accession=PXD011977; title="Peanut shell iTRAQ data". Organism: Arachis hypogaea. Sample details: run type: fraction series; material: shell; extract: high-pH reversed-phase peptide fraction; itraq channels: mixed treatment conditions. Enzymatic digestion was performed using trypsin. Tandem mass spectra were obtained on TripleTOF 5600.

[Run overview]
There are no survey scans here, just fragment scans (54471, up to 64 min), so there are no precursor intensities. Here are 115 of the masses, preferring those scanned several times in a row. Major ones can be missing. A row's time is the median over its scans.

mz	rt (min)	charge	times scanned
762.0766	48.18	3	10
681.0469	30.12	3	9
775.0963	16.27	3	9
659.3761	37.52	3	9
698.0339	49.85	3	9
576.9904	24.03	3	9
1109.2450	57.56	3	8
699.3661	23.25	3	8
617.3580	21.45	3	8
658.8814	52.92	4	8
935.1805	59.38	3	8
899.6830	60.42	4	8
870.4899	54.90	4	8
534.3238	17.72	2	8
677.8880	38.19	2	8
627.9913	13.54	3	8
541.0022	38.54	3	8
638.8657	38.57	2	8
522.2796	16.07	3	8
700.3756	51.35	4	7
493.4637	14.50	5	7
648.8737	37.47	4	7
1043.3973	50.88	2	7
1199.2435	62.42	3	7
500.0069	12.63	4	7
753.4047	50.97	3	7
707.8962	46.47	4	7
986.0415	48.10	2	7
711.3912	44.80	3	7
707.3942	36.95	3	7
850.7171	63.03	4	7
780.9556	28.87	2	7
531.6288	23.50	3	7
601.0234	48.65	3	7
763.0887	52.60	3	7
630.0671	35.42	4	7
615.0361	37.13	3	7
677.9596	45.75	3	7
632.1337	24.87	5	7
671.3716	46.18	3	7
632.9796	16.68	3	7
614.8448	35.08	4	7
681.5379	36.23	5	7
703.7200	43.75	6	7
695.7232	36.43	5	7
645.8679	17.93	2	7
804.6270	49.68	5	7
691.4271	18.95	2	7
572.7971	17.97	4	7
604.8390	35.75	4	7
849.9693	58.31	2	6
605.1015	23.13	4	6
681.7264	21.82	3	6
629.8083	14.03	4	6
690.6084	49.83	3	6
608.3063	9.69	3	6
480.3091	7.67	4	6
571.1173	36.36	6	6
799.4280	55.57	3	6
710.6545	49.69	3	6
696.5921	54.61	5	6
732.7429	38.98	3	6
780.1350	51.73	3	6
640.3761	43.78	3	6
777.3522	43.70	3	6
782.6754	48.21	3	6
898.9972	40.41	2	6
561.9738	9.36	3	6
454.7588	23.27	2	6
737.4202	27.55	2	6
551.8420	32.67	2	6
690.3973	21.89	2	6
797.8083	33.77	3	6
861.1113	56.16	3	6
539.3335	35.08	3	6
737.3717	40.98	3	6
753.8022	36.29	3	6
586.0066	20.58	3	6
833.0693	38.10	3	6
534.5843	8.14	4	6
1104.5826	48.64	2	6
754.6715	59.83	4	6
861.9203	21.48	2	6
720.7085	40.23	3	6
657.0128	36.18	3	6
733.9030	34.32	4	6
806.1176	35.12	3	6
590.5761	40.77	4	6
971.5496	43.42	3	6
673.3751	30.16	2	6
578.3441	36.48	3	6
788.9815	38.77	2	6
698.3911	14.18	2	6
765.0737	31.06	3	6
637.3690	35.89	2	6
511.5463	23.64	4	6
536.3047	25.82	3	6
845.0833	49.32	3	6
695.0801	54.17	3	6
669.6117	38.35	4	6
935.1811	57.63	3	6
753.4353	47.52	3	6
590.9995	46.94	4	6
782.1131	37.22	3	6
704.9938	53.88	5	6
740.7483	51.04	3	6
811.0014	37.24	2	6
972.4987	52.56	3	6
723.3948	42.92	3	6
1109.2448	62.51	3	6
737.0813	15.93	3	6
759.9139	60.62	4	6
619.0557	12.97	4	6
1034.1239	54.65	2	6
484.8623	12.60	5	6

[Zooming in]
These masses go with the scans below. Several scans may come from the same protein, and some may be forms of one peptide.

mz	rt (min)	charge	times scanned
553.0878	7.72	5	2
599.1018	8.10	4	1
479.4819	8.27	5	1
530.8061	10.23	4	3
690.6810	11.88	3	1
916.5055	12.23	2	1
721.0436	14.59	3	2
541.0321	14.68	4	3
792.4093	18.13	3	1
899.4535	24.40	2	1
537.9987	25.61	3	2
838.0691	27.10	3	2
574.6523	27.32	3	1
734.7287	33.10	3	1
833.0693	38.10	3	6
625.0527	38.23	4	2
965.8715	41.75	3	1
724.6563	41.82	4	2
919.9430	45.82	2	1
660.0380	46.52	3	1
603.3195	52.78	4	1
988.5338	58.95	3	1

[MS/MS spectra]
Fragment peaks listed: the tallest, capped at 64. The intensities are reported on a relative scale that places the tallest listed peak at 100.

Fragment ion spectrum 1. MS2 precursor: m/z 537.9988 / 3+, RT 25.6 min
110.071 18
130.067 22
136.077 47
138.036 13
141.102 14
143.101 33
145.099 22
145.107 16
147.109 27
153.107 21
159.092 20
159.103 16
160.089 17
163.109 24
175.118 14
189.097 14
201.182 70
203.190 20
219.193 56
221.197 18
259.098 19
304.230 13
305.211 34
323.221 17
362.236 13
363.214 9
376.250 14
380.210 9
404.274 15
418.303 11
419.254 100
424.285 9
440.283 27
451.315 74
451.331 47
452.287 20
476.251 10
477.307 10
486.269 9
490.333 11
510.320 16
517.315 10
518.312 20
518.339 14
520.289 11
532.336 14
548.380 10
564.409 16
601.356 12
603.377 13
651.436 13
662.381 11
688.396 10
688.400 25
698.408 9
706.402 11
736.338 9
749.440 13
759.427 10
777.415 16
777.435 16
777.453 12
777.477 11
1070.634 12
Potential peptides: no reliable match

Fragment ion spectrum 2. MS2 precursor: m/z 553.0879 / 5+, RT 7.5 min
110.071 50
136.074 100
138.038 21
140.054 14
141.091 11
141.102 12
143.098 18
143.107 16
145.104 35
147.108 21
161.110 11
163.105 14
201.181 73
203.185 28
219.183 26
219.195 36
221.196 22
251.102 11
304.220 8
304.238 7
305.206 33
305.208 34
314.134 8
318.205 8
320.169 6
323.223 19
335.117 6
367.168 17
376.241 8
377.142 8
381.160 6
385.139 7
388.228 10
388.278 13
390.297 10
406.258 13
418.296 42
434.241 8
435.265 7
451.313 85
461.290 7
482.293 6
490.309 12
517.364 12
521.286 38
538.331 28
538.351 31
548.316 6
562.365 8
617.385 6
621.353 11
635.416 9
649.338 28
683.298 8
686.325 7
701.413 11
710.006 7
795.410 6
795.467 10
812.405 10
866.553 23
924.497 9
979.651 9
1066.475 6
Potential peptides:
1) (itraq8)-IVYDEHNHERYPPGDPSK(itraq8): 90%
Marked peaks: 136.07 Y immonium | 451.31 y1 | 110.07 H immonium | 418.30 b1 | 538.35 y2 | 517.36 b2 | 390.30 a1 | 924.50 b5 | 318.21 y3^2 | 617.39 y3-H2O

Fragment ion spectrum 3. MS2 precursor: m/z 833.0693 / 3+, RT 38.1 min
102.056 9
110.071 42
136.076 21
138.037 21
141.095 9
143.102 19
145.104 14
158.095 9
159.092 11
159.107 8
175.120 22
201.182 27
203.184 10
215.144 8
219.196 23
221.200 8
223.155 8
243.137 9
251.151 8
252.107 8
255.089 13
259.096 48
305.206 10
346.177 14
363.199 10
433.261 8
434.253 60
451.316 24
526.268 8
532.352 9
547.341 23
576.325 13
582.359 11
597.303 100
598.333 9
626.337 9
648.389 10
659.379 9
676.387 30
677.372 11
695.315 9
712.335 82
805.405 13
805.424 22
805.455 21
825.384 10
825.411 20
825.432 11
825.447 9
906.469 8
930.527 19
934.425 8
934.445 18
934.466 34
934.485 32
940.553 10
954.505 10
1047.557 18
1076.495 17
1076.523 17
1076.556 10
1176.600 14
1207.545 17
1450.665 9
Potential peptides:
1) (itraq8)-ELEEEIENMGGHLN(deam)AYTSR: 99%
Marked peaks: 597.30 y5 | 712.34 y6 | 434.25 b1 | 259.10 internal EE | 110.07 H immonium | 934.47 b5 | 676.39 b3 | 547.34 b2 | 175.12 y1 | 805.42 b4 | 136.08 Y immonium | 825.41 y7 | 1047.56 b6 | 1076.52 y10 | 1207.55 y11 | 346.18 y3-NH3 | 1176.60 b7 | 363.20 y3 | 648.39 a3 | 158.10 y1-NH3 | 102.06 E immonium | 243.14 internal LE | 1450.67 y13 | 526.27 y4 | 251.15 internal HL | 223.16 internal HL-CO

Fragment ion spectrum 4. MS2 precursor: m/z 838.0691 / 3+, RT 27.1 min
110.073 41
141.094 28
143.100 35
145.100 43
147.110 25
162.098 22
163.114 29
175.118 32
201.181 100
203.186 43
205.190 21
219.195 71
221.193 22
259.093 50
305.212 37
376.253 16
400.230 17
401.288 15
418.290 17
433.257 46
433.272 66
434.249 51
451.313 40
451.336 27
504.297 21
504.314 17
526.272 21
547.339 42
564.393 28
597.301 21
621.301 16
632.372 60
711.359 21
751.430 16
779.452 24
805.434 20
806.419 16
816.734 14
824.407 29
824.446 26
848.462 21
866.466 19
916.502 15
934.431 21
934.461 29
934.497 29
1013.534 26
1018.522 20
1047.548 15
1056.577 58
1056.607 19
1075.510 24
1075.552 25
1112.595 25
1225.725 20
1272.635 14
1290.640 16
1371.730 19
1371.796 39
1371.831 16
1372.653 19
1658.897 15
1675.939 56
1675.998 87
Compared with scan 3, this peptide measures about 15.00 Da heavier. Recurring here: that scan's b1, b2, b4, b5, b6, y1, y4 and y5.
Potential peptides:
1) (itraq8)-ELEEEIENM(ox)GGHLNAYTSR: 99%
Marked peaks: 434.25 b1 | 547.34 b2 | 110.07 H immonium | 305.21 intact tag | 175.12 y1 | 934.46 b5 | 1075.51 y10 | 597.30 y5 | 526.27 y4 | 1018.52 y9 | 805.43 b4 | 806.42 y7-H2O | 1290.64 b8 | 1047.55 b6 | 816.73 prec-CH4SO^3 | 1272.64 b8-H2O

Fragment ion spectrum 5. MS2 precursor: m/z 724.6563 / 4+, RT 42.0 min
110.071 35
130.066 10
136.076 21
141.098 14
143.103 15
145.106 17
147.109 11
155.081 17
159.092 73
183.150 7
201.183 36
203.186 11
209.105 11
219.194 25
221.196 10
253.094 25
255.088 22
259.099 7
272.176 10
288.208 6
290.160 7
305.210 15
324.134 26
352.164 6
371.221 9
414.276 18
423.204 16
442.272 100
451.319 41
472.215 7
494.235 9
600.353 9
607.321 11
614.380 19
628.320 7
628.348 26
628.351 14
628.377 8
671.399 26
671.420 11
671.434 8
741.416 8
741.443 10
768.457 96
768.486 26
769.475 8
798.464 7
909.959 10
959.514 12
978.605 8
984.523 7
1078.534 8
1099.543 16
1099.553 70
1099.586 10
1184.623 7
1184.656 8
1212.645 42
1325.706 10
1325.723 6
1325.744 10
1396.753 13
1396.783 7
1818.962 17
Potential peptides:
1) (itraq8)-HWIGGEDILAVAHDVPIPGYK(itraq8): 99%
Marked peaks: 442.27 b1 | 768.46 y4 | 159.09 W immonium | 1212.65 b8 | 451.32 y1 | 110.07 H immonium | 671.40 y3 | 253.09 internal HD | 136.08 Y immonium | 614.38 y2 | 414.28 a1 | 1818.96 b14 | 155.08 internal PG | 1099.54 b7 | 628.35 b2 | 1396.75 b10 | 959.51 b15^2 | 209.11 internal AH | 909.96 b14^2 | 741.44 b3 | 600.35 a2 | 371.22 b3^2 | 741.42 y11-H2O^2 | 978.61 y6 | 798.46 b4 | 984.52 b6 | 1325.72 b9 | 352.16 internal HDV

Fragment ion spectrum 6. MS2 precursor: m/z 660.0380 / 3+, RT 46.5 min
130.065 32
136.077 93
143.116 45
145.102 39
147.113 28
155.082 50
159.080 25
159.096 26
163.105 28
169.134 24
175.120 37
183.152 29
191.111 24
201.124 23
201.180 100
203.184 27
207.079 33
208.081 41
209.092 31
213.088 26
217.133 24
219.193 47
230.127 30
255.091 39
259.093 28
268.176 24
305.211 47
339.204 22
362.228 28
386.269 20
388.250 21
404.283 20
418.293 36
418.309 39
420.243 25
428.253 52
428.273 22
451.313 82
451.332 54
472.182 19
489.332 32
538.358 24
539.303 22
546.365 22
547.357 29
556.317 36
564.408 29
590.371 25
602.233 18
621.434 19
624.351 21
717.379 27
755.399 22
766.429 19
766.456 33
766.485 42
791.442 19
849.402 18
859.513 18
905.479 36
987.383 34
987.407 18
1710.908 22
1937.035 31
Potential peptides: no peptide assigned

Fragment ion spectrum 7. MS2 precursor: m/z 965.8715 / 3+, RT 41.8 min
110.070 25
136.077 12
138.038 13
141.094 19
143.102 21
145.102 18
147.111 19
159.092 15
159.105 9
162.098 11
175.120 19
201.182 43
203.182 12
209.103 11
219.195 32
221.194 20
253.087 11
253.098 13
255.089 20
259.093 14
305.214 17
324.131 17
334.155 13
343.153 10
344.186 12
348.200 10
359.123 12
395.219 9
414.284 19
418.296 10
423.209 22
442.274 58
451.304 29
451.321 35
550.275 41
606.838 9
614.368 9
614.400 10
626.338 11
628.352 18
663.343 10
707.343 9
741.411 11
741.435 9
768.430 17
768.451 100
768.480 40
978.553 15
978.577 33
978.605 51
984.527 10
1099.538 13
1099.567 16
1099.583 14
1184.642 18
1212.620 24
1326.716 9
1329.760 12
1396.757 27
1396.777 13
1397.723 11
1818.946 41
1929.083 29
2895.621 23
The same neutral mass as scan 5, in a different charge state and at about the same time. Recurring here: scan 5's b6, b7, b8, b10, b14, y1, y4 and y6.
Potential peptides:
1) (itraq8)-HWIGGEDILAVAHDVPIPGYK(itraq8): 99%
Marked peaks: 768.45 y4 | 442.27 b1 | 978.61 y6 | 550.28 b7^2 | 1818.95 b14 | 451.32 y1 | 1396.76 b10 | 110.07 H immonium | 1212.62 b8 | 414.28 a1 | 1184.64 a8 | 628.35 b2 | 324.13 internal AHD | 305.21 intact tag | 159.09 W immonium | 1099.54 b7 | 1329.76 y9 | 136.08 Y immonium | 359.12 internal GGED | 984.53 b6 | 741.44 b3

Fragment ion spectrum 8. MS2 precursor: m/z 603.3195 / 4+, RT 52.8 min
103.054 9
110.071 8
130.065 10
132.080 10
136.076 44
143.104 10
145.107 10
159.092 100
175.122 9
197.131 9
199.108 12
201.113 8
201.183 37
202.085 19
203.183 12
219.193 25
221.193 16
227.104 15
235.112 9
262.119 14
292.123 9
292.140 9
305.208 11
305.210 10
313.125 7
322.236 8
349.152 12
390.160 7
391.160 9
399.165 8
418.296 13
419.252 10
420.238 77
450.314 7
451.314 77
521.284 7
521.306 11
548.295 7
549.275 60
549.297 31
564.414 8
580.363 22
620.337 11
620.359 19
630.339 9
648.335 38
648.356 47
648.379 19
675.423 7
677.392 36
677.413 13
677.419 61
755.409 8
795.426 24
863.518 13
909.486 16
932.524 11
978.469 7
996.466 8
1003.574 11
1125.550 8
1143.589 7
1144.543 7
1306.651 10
Potential peptides:
1) (itraq8)-DEVFNSFYQLWPEK(itraq8): 99%
Marked peaks: 159.09 W immonium | 420.24 b1 | 451.31 y1 | 549.28 b2 | 648.36 b3 | 136.08 Y immonium | 795.43 b4 | 580.36 y2 | 202.09 internal NS | 620.36 a3 | 227.10 internal PE | 262.12 internal FN | 677.41 y3 | 199.11 internal PE-CO | 349.15 internal FNS | 1306.65 b8 | 630.34 b3-H2O | 1125.55 b7-H2O | 521.28 a2 | 978.47 b6-H2O

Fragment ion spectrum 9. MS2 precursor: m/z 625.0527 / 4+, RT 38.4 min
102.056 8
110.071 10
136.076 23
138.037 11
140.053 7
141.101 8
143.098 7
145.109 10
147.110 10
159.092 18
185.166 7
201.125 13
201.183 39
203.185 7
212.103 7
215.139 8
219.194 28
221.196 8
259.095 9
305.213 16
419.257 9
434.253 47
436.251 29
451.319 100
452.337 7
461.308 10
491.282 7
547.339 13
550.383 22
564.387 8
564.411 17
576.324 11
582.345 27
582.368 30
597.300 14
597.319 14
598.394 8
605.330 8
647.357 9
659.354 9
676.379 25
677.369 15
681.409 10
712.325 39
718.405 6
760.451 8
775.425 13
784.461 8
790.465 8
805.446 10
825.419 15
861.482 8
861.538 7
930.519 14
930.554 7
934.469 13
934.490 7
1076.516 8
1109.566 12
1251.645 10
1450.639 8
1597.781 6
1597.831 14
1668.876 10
Same neutral mass as scan 3, at another charge and at about the same time. Shared peaks include scan 3's b2, b3, b5, y5, y6, y7, y10 and y13.
Potential peptides:
1) (itraq8)-ELEEEIENMGGHLN(deam)AYTSR: 99%
Marked peaks: 434.25 b1 | 712.33 y6 | 676.38 b3 | 136.08 Y immonium | 305.21 intact tag | 825.42 y7 | 597.30 y5 | 547.34 b2 | 934.47 b5 | 110.07 H immonium | 1076.52 y10 | 102.06 E immonium | 1450.64 y13

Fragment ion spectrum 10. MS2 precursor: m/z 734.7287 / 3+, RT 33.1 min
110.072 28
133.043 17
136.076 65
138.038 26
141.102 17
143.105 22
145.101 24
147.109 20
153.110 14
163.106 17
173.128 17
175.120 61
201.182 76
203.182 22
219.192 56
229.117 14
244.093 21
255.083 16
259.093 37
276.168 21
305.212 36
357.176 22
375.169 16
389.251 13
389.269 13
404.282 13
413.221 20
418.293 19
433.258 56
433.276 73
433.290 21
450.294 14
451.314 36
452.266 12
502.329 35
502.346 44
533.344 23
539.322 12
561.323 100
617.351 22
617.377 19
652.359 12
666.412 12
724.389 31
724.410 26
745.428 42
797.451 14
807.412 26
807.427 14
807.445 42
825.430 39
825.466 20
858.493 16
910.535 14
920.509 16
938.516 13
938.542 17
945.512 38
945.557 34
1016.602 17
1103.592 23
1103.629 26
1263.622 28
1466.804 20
Potential peptides:
1) (itraq8)-QQYTLC(cam)SASLQDIITR selected as M+1: 99%
Marked peaks: 561.32 b2 | 433.28 b1 | 136.08 Y immonium | 175.12 y1 | 745.43 y6 | 825.43 b4 | 945.51 y8 | 305.21 intact tag | 502.33 y4 | 724.39 b3 | 1263.62 y11 | 1103.59 y10 | 617.35 y5 | 357.18 internal LQD | 276.17 y2 | 133.04 C(cam) immonium | 920.51 b5-H2O | 858.49 y7 | 375.17 internal TLC(cam) | 807.43 b4-H2O | 389.25 y3 | 938.52 b5

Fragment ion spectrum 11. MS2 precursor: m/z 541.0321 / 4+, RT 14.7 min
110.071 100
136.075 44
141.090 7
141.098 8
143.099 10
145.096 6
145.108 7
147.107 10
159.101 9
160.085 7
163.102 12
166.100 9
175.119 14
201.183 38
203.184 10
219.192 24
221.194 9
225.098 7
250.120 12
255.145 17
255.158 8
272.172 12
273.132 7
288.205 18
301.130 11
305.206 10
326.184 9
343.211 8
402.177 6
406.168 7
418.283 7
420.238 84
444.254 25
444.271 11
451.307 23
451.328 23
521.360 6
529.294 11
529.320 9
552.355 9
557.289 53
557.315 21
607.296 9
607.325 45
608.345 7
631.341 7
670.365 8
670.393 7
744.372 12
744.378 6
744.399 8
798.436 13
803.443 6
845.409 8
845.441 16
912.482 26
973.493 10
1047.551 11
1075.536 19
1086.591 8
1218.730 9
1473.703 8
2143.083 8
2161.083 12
Potential peptides:
1) (itraq8)-DHLQNYIQTHYTAPR: 99%
Marked peaks: 110.07 H immonium | 420.24 b1 | 557.29 b2 | 607.33 y5 | 136.08 Y immonium | 912.48 b5 | 444.25 y4 | 1075.54 b6 | 255.15 y2-NH3 | 845.44 y7 | 175.12 y1 | 798.44 b4 | 272.17 y2 | 301.13 internal HY | 1047.55 a6 | 529.29 a2 | 973.49 y8 | 326.18 y3-NH3 | 1473.70 y12-H2O | 1086.59 y9 | 343.21 y3 | 273.13 internal HY-CO | 670.39 b3 | 402.18 internal THY | 744.38 y6

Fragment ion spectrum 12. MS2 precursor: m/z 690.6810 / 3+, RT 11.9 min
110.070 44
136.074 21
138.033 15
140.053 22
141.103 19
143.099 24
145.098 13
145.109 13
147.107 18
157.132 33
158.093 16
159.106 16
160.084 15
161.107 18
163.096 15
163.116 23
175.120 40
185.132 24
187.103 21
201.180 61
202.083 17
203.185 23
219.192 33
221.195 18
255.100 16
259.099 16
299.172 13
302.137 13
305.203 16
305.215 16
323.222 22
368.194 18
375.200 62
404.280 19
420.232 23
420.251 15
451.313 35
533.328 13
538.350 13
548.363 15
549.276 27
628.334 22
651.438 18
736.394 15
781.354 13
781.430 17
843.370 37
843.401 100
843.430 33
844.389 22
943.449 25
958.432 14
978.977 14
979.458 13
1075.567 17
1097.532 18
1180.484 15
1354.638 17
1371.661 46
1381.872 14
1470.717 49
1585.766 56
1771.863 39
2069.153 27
Potential peptides:
1) LANSVDVGSLRDPQQDAER: 99%
Marked peaks: 843.40 y7 | 375.20 y3 | 1585.77 y14 | 1470.72 y13 | 1371.66 y12 | 175.12 y1 | 1771.86 y16 | 157.13 a2 | 843.43 b9 | 943.45 y17^2 | 185.13 b2 | 368.19 b4-H2O | 1354.64 y12-NH3 | 158.09 y1-NH3 | 978.98 y18^2 | 958.43 y8 | 299.17 b3 | 302.14 internal SVD

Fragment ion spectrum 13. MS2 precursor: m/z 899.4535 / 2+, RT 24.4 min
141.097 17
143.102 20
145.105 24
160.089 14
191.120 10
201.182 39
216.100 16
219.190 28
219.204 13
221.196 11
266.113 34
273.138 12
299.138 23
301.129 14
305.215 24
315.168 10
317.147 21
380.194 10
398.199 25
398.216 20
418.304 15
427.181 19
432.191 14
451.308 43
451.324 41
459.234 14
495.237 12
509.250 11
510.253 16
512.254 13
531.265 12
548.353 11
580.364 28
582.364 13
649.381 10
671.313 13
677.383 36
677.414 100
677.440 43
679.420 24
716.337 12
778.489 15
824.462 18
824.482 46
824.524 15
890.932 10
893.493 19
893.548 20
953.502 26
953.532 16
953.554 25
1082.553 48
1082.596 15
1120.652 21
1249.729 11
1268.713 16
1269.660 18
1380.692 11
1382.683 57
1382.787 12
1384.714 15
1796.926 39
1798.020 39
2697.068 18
Potential peptides:
1) SGATVNWEEFPEK(itraq8): 99%
Marked peaks: 677.41 y3 | 1382.68 y8 | 1082.55 y6 | 824.48 y4 | 451.32 y1 | 580.36 y2 | 398.20 b5-H2O | 305.22 intact tag | 299.14 b4-H2O | 317.15 b4 | 953.53 y5 | 216.10 b3 | 512.25 b6-H2O | 716.34 b7 | 315.17 internal TVN | 890.93 prec-NH3^2

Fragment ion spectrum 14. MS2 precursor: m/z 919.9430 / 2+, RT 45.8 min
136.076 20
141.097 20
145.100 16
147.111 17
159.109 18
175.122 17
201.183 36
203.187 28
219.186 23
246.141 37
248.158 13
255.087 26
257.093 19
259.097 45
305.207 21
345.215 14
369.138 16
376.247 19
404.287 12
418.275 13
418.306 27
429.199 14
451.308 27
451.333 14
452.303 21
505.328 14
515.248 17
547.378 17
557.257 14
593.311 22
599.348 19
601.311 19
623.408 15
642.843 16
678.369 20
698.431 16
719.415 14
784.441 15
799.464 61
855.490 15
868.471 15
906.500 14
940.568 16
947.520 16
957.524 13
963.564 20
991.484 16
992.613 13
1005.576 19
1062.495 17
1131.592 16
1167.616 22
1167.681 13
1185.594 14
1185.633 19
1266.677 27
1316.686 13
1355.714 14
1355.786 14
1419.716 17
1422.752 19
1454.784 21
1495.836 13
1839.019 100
Potential peptides: not identified

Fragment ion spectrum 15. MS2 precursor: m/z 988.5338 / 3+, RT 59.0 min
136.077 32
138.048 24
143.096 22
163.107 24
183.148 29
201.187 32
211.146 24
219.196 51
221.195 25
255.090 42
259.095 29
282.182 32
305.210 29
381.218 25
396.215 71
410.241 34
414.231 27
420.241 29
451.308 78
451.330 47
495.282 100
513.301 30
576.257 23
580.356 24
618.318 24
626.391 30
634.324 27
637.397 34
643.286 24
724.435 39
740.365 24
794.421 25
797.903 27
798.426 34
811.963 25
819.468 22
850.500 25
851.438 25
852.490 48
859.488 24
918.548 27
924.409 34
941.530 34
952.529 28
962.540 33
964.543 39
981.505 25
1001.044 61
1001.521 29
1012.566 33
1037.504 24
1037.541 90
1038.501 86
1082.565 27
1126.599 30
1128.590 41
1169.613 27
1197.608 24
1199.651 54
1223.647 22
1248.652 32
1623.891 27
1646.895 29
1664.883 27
Potential peptides:
1) (itraq8)-M(ox)LDDEIPLAQFAVAFEGASWK(itraq8) selected as M+1: 50%
2) (itraq8)-M(ox)LDDEIPLAQ(deam)FAVAFEGASWK(itraq8): 10%
The extra dalton could be deamidation or an isotope peak.
Marked peaks under the best match: 1038.50 b6 13C | 1199.65 y8 | 852.49 y5 | 1128.59 y7 | 724.44 y3 | 637.40 y2 | 1664.88 b12 | 1037.50 b6

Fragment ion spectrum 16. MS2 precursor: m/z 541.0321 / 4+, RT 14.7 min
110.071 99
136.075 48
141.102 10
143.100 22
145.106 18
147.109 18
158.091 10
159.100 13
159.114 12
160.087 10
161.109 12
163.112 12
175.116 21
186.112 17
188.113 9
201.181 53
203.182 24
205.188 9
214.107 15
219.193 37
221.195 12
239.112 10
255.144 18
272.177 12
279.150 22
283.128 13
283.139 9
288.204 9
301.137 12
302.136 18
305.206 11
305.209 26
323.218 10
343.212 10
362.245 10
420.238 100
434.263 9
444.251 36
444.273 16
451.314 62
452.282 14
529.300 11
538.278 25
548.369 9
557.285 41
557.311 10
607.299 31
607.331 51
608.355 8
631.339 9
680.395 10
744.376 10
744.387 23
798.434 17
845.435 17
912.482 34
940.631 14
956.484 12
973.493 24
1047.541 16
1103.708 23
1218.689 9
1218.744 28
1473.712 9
Same precursor as scan 11 and at about the same time. Recurring here: scan 11's b5, y1, y3, y4, y5, y6, y7 and y8.
Potential peptides:
1) (itraq8)-DHLQNYIQTHYTAPR: 99%
Marked peaks: 420.24 b1 | 110.07 H immonium | 607.33 y5 | 136.08 Y immonium | 444.25 y4 | 912.48 b5 | 305.21 intact tag | 538.28 b6^2 | 973.49 y8 | 279.15 b2^2 | 175.12 y1 | 255.14 y2-NH3 | 798.43 b4 | 845.44 y7 | 529.30 a2 | 744.38 y6 | 158.09 y1-NH3 | 239.11 internal TH | 343.21 y3 | 1473.71 y12-H2O

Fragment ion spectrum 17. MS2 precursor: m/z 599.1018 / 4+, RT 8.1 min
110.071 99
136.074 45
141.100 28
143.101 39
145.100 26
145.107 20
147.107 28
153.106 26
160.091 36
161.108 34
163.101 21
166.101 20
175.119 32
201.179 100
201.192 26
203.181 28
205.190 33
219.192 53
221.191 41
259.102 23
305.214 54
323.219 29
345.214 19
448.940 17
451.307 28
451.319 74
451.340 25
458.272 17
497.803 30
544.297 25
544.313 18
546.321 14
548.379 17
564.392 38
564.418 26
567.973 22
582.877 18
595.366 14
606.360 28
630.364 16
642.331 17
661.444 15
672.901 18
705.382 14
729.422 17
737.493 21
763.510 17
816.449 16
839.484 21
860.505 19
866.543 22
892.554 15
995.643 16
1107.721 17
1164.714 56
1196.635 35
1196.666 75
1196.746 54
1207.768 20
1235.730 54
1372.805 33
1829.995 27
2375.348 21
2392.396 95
Potential peptides:
1) (itraq8)-K(itraq8)EQLGAHEEAQIK(itraq8): 99%
Marked peaks: 110.07 H immonium | 451.32 y1 | 1164.71 b5 | 1235.73 b6 | 564.39 y2 | 1372.81 b7 | 497.80 b3^2 | 1830.00 b11 | 544.30 b9^3 | 567.97 b10^3 | 866.54 b2 | 737.49 b1 | 458.27 b7^3 | 763.51 y4 | 892.55 y5

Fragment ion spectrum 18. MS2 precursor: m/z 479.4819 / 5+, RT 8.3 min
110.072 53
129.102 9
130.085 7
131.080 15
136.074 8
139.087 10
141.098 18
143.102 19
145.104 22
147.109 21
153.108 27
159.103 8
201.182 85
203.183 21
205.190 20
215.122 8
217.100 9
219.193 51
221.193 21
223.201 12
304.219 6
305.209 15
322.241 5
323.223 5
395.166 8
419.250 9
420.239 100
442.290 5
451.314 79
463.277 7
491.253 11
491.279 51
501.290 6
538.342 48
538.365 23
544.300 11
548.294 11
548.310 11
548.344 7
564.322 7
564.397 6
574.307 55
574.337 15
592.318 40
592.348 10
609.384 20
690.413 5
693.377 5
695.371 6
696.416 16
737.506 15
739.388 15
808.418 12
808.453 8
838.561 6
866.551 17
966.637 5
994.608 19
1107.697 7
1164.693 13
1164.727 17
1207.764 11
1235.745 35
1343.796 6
Same neutral mass as scan 17, in a different charge state and at about the same time. The peaks in common include that scan's b1, b2, b5, b6, b9^3, y1 and y2.
Potential peptides:
1) (itraq8)-K(itraq8)EQLGAHEEAQIK(itraq8): 99%
Marked peaks: 451.31 y1 | 110.07 H immonium | 1235.75 b6 | 994.61 b3 | 1164.73 b5 | 866.55 b2 | 737.51 b1 | 305.21 intact tag | 574.34 b5-NH3^2 | 544.30 b9^3 | 395.17 internal GAHE | 1107.70 b4 | 501.29 b8^3 | 838.56 a2 | 564.40 y2

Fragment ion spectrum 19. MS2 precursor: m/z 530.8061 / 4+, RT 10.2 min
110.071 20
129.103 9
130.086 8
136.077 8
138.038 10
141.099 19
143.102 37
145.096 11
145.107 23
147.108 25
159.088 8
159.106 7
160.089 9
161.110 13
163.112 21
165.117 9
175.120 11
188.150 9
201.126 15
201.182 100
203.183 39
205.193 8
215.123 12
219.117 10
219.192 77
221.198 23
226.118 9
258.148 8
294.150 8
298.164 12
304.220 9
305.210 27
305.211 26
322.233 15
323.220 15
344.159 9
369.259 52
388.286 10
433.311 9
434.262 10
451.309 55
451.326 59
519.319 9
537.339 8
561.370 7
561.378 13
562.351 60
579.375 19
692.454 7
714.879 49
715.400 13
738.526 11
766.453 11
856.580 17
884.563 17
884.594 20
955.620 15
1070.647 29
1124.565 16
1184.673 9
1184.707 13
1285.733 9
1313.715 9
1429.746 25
Potential peptides:
1) (itraq8)-K(itraq8)FADNEDLQK(itraq8): 99%
Marked peaks: 562.35 y2-NH3 | 451.33 y1 | 369.26 b1^2 | 714.88 b7^2 | 1070.65 b4 | 305.21 intact tag | 884.59 b2 | 579.38 y2 | 856.58 a2 | 955.62 b3 | 1285.73 a6 | 1184.67 b5 | 1313.72 b6 | 692.45 y3

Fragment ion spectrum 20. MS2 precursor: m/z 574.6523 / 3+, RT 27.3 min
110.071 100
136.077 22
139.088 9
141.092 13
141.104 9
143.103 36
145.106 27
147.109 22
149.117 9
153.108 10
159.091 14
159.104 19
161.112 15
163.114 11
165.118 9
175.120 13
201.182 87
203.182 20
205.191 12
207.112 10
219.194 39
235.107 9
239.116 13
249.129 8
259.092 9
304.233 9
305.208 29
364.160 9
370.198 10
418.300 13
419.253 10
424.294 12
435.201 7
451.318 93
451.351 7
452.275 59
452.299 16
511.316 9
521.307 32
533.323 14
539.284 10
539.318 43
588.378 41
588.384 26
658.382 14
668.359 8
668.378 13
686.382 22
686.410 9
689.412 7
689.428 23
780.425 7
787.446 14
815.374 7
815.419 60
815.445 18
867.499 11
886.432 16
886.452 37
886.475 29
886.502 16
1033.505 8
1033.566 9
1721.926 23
Potential peptides:
1) (itraq8)-FSFEAFTHK(itraq8): 99%
Marked peaks: 110.07 H immonium | 451.32 y1 | 815.42 b4 | 452.28 b1 | 539.32 b2 | 588.38 y2 | 886.45 b5 | 521.31 b2-H2O | 689.43 y3 | 686.38 b3 | 658.38 a3 | 668.38 b3-H2O | 239.12 internal TH | 424.29 a1 | 207.11 internal SF-CO | 235.11 internal SF | 511.32 a2

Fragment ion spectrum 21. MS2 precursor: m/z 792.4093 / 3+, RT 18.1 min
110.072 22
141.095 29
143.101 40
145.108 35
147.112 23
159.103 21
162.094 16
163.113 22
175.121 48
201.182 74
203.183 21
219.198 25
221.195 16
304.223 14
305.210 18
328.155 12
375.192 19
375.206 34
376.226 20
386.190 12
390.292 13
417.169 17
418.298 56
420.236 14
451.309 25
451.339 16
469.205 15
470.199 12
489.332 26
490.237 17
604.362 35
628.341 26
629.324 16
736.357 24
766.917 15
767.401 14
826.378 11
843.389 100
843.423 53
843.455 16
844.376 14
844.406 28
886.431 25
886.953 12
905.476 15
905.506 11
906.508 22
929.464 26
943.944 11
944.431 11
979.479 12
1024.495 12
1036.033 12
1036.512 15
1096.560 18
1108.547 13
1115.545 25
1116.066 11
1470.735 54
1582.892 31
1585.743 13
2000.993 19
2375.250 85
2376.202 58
Against scan 12, this peptide measures about 305.18 Da heavier. Shared peaks include scan 12's y1, y3, y7, y13 and y14. Shifted by that mass: that scan's b3 to 604.36.
Potential peptides:
1) (itraq8)-LAN(deam)SVDVGSLRDPQQDAER: 99%
Marked peaks: 843.39 y7 | 418.30 b1 | 1470.74 y13 | 175.12 y1 | 604.36 b3 | 489.33 b2 | 886.43 y16^2 | 2000.99 b16 | 375.19 y3 | 305.21 intact tag | 905.48 b6 | 766.92 b12^2 | 469.21 internal DPQQ | 1036.51 b17^2 | 1585.74 y14 | 979.48 y18^2 | 943.94 y17^2 | 826.38 y7-NH3

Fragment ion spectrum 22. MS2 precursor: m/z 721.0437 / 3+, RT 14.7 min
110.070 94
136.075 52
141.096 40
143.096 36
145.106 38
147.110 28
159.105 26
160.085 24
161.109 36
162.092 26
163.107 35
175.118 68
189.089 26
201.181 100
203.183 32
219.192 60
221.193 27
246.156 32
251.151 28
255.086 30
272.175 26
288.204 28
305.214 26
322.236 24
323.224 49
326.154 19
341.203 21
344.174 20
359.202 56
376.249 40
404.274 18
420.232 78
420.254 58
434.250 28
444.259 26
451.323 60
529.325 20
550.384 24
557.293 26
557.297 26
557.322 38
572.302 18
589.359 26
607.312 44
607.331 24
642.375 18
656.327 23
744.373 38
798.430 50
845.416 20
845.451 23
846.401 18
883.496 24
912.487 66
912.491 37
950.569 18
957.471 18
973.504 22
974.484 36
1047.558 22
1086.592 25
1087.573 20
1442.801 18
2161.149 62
The same neutral mass as scan 11, in a different charge state and at about the same time. The peaks in common include that scan's b4, b5, y1, y2, y4, y5, y6 and y8.
Potential peptides:
1) (itraq8)-DHLQNYIQTHYTAPR: 99%
Marked peaks: 110.07 H immonium | 420.23 b1 | 175.12 y1 | 912.49 b5 | 136.08 Y immonium | 798.43 b4 | 607.31 y5 | 744.37 y6 | 557.30 b2 | 272.18 y2 | 305.21 intact tag | 444.26 y4 | 973.50 y8 | 845.42 y7 | 642.38 a3

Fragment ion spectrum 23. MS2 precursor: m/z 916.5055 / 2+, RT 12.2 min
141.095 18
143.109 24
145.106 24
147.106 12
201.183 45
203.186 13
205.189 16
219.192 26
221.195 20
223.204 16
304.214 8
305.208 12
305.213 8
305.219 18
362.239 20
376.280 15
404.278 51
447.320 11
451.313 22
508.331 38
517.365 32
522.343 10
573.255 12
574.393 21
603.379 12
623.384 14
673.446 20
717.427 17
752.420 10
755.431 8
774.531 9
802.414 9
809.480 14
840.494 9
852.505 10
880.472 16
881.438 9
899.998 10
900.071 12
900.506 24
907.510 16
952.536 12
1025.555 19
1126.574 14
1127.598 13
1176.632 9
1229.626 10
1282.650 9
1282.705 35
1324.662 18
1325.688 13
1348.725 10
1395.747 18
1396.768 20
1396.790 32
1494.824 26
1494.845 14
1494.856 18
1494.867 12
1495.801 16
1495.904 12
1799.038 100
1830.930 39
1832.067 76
Potential peptides:
1) (itraq8)-GLQGGYISEDGK(itraq8): 99%
Marked peaks: 508.33 y2 | 451.31 y1 | 362.24 b1 | 1324.66 b10 | 717.43 b5 | 880.47 b6 | 907.51 prec-H2O^2 | 603.38 b3 | 952.54 y6 | 447.32 a2 | 752.42 y4 | 1229.63 y9 | 305.21 intact tag

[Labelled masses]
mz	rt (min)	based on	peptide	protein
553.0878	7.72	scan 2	(itraq8)-IVYDEHNHERYPPGDPSK(itraq8)	quinol--cytochrome-c reductase (A0A444YS04)
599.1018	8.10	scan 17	(itraq8)-K(itraq8)EQLGAHEEAQIK(itraq8)	MICOS complex subunit MIC60 (A0A445DS28)
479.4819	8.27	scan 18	(itraq8)-K(itraq8)EQLGAHEEAQIK(itraq8)	MICOS complex subunit MIC60 (A0A445DS28)
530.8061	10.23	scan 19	(itraq8)-K(itraq8)FADNEDLQK(itraq8)	Alpha-1,4 glucan phosphorylase (A0A445B2U3)
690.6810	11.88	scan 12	LANSVDVGSLRDPQQDAER	quinol--cytochrome-c reductase (A0A444YS04)
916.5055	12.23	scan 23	(itraq8)-GLQGGYISEDGK(itraq8)	a variant or close relative of MICOS complex subunit MIC60 (A0A445DS28)
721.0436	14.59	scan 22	(itraq8)-DHLQNYIQTHYTAPR	mitochondrial processing peptidase (A0A445CG04)
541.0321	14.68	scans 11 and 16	(itraq8)-DHLQNYIQTHYTAPR	mitochondrial processing peptidase (A0A445CG04)
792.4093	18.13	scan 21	(itraq8)-LAN(deam)SVDVGSLRDPQQDAER	quinol--cytochrome-c reductase (A0A444YS04)
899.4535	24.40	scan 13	SGATVNWEEFPEK(itraq8)	Alpha-1,4 glucan phosphorylase (A0A445B2U3)
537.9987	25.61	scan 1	not assigned	-
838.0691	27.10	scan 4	(itraq8)-ELEEEIENM(ox)GGHLNAYTSR	mitochondrial processing peptidase (A0A445CG04)
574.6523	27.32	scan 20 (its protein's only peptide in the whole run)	(itraq8)-FSFEAFTHK(itraq8)	Aldehyde dehydrogenase (A0A445C9X6) (rests on one peptide)
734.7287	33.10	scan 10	(itraq8)-QQYTLC(cam)SASLQDIITR selected as M+1	Alpha-1,4 glucan phosphorylase (A0A445B2U3)
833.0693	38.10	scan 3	(itraq8)-ELEEEIENMGGHLN(deam)AYTSR	mitochondrial processing peptidase (A0A445CG04)
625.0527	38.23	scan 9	(itraq8)-ELEEEIENMGGHLN(deam)AYTSR	mitochondrial processing peptidase (A0A445CG04)
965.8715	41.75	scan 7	(itraq8)-HWIGGEDILAVAHDVPIPGYK(itraq8)	Alpha-1,4 glucan phosphorylase (A0A445B2U3)
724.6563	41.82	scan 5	(itraq8)-HWIGGEDILAVAHDVPIPGYK(itraq8)	Alpha-1,4 glucan phosphorylase (A0A445B2U3)
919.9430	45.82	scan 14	not assigned	-
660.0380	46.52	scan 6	not assigned	-
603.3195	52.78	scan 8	(itraq8)-DEVFNSFYQLWPEK(itraq8)	Alpha-1,4 glucan phosphorylase (A0A445B2U3)
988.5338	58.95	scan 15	(itraq8)-M(ox)LDDEIPLAQFAVAFEGASWK(itraq8) selected as M+1 (only a guess)	mitochondrial processing peptidase (A0A445CG04), if the peptide is right

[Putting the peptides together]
- Scans 2, 12 and 21: 2 peptides of quinol--cytochrome-c reductase (Ahy_B06g084479, A0A444YS04). These scans cover residues 142-159 and 235-253 of its 323 residues.
- Scans 3, 4, 9, 11, 16 and 22: 2 peptides of mitochondrial processing peptidase (Ahy_A07g036377, A0A445CG04). These scans cover residues 157-175 and 263-277 of its 530 residues. Scan 15 may belong here too.
- Scans 5, 7, 8, 10, 13 and 19: 5 peptides of Alpha-1,4 glucan phosphorylase (Ahy_A10g047551, A0A445B2U3). These scans cover residues 294-314, 376-391, 396-408, 607-620 and 666-675 of its 981 residues.
- Scans 17, 18 and 23: 2 peptides of MICOS complex subunit MIC60 (Ahy_A03g011917, A0A445DS28) or of its close relatives.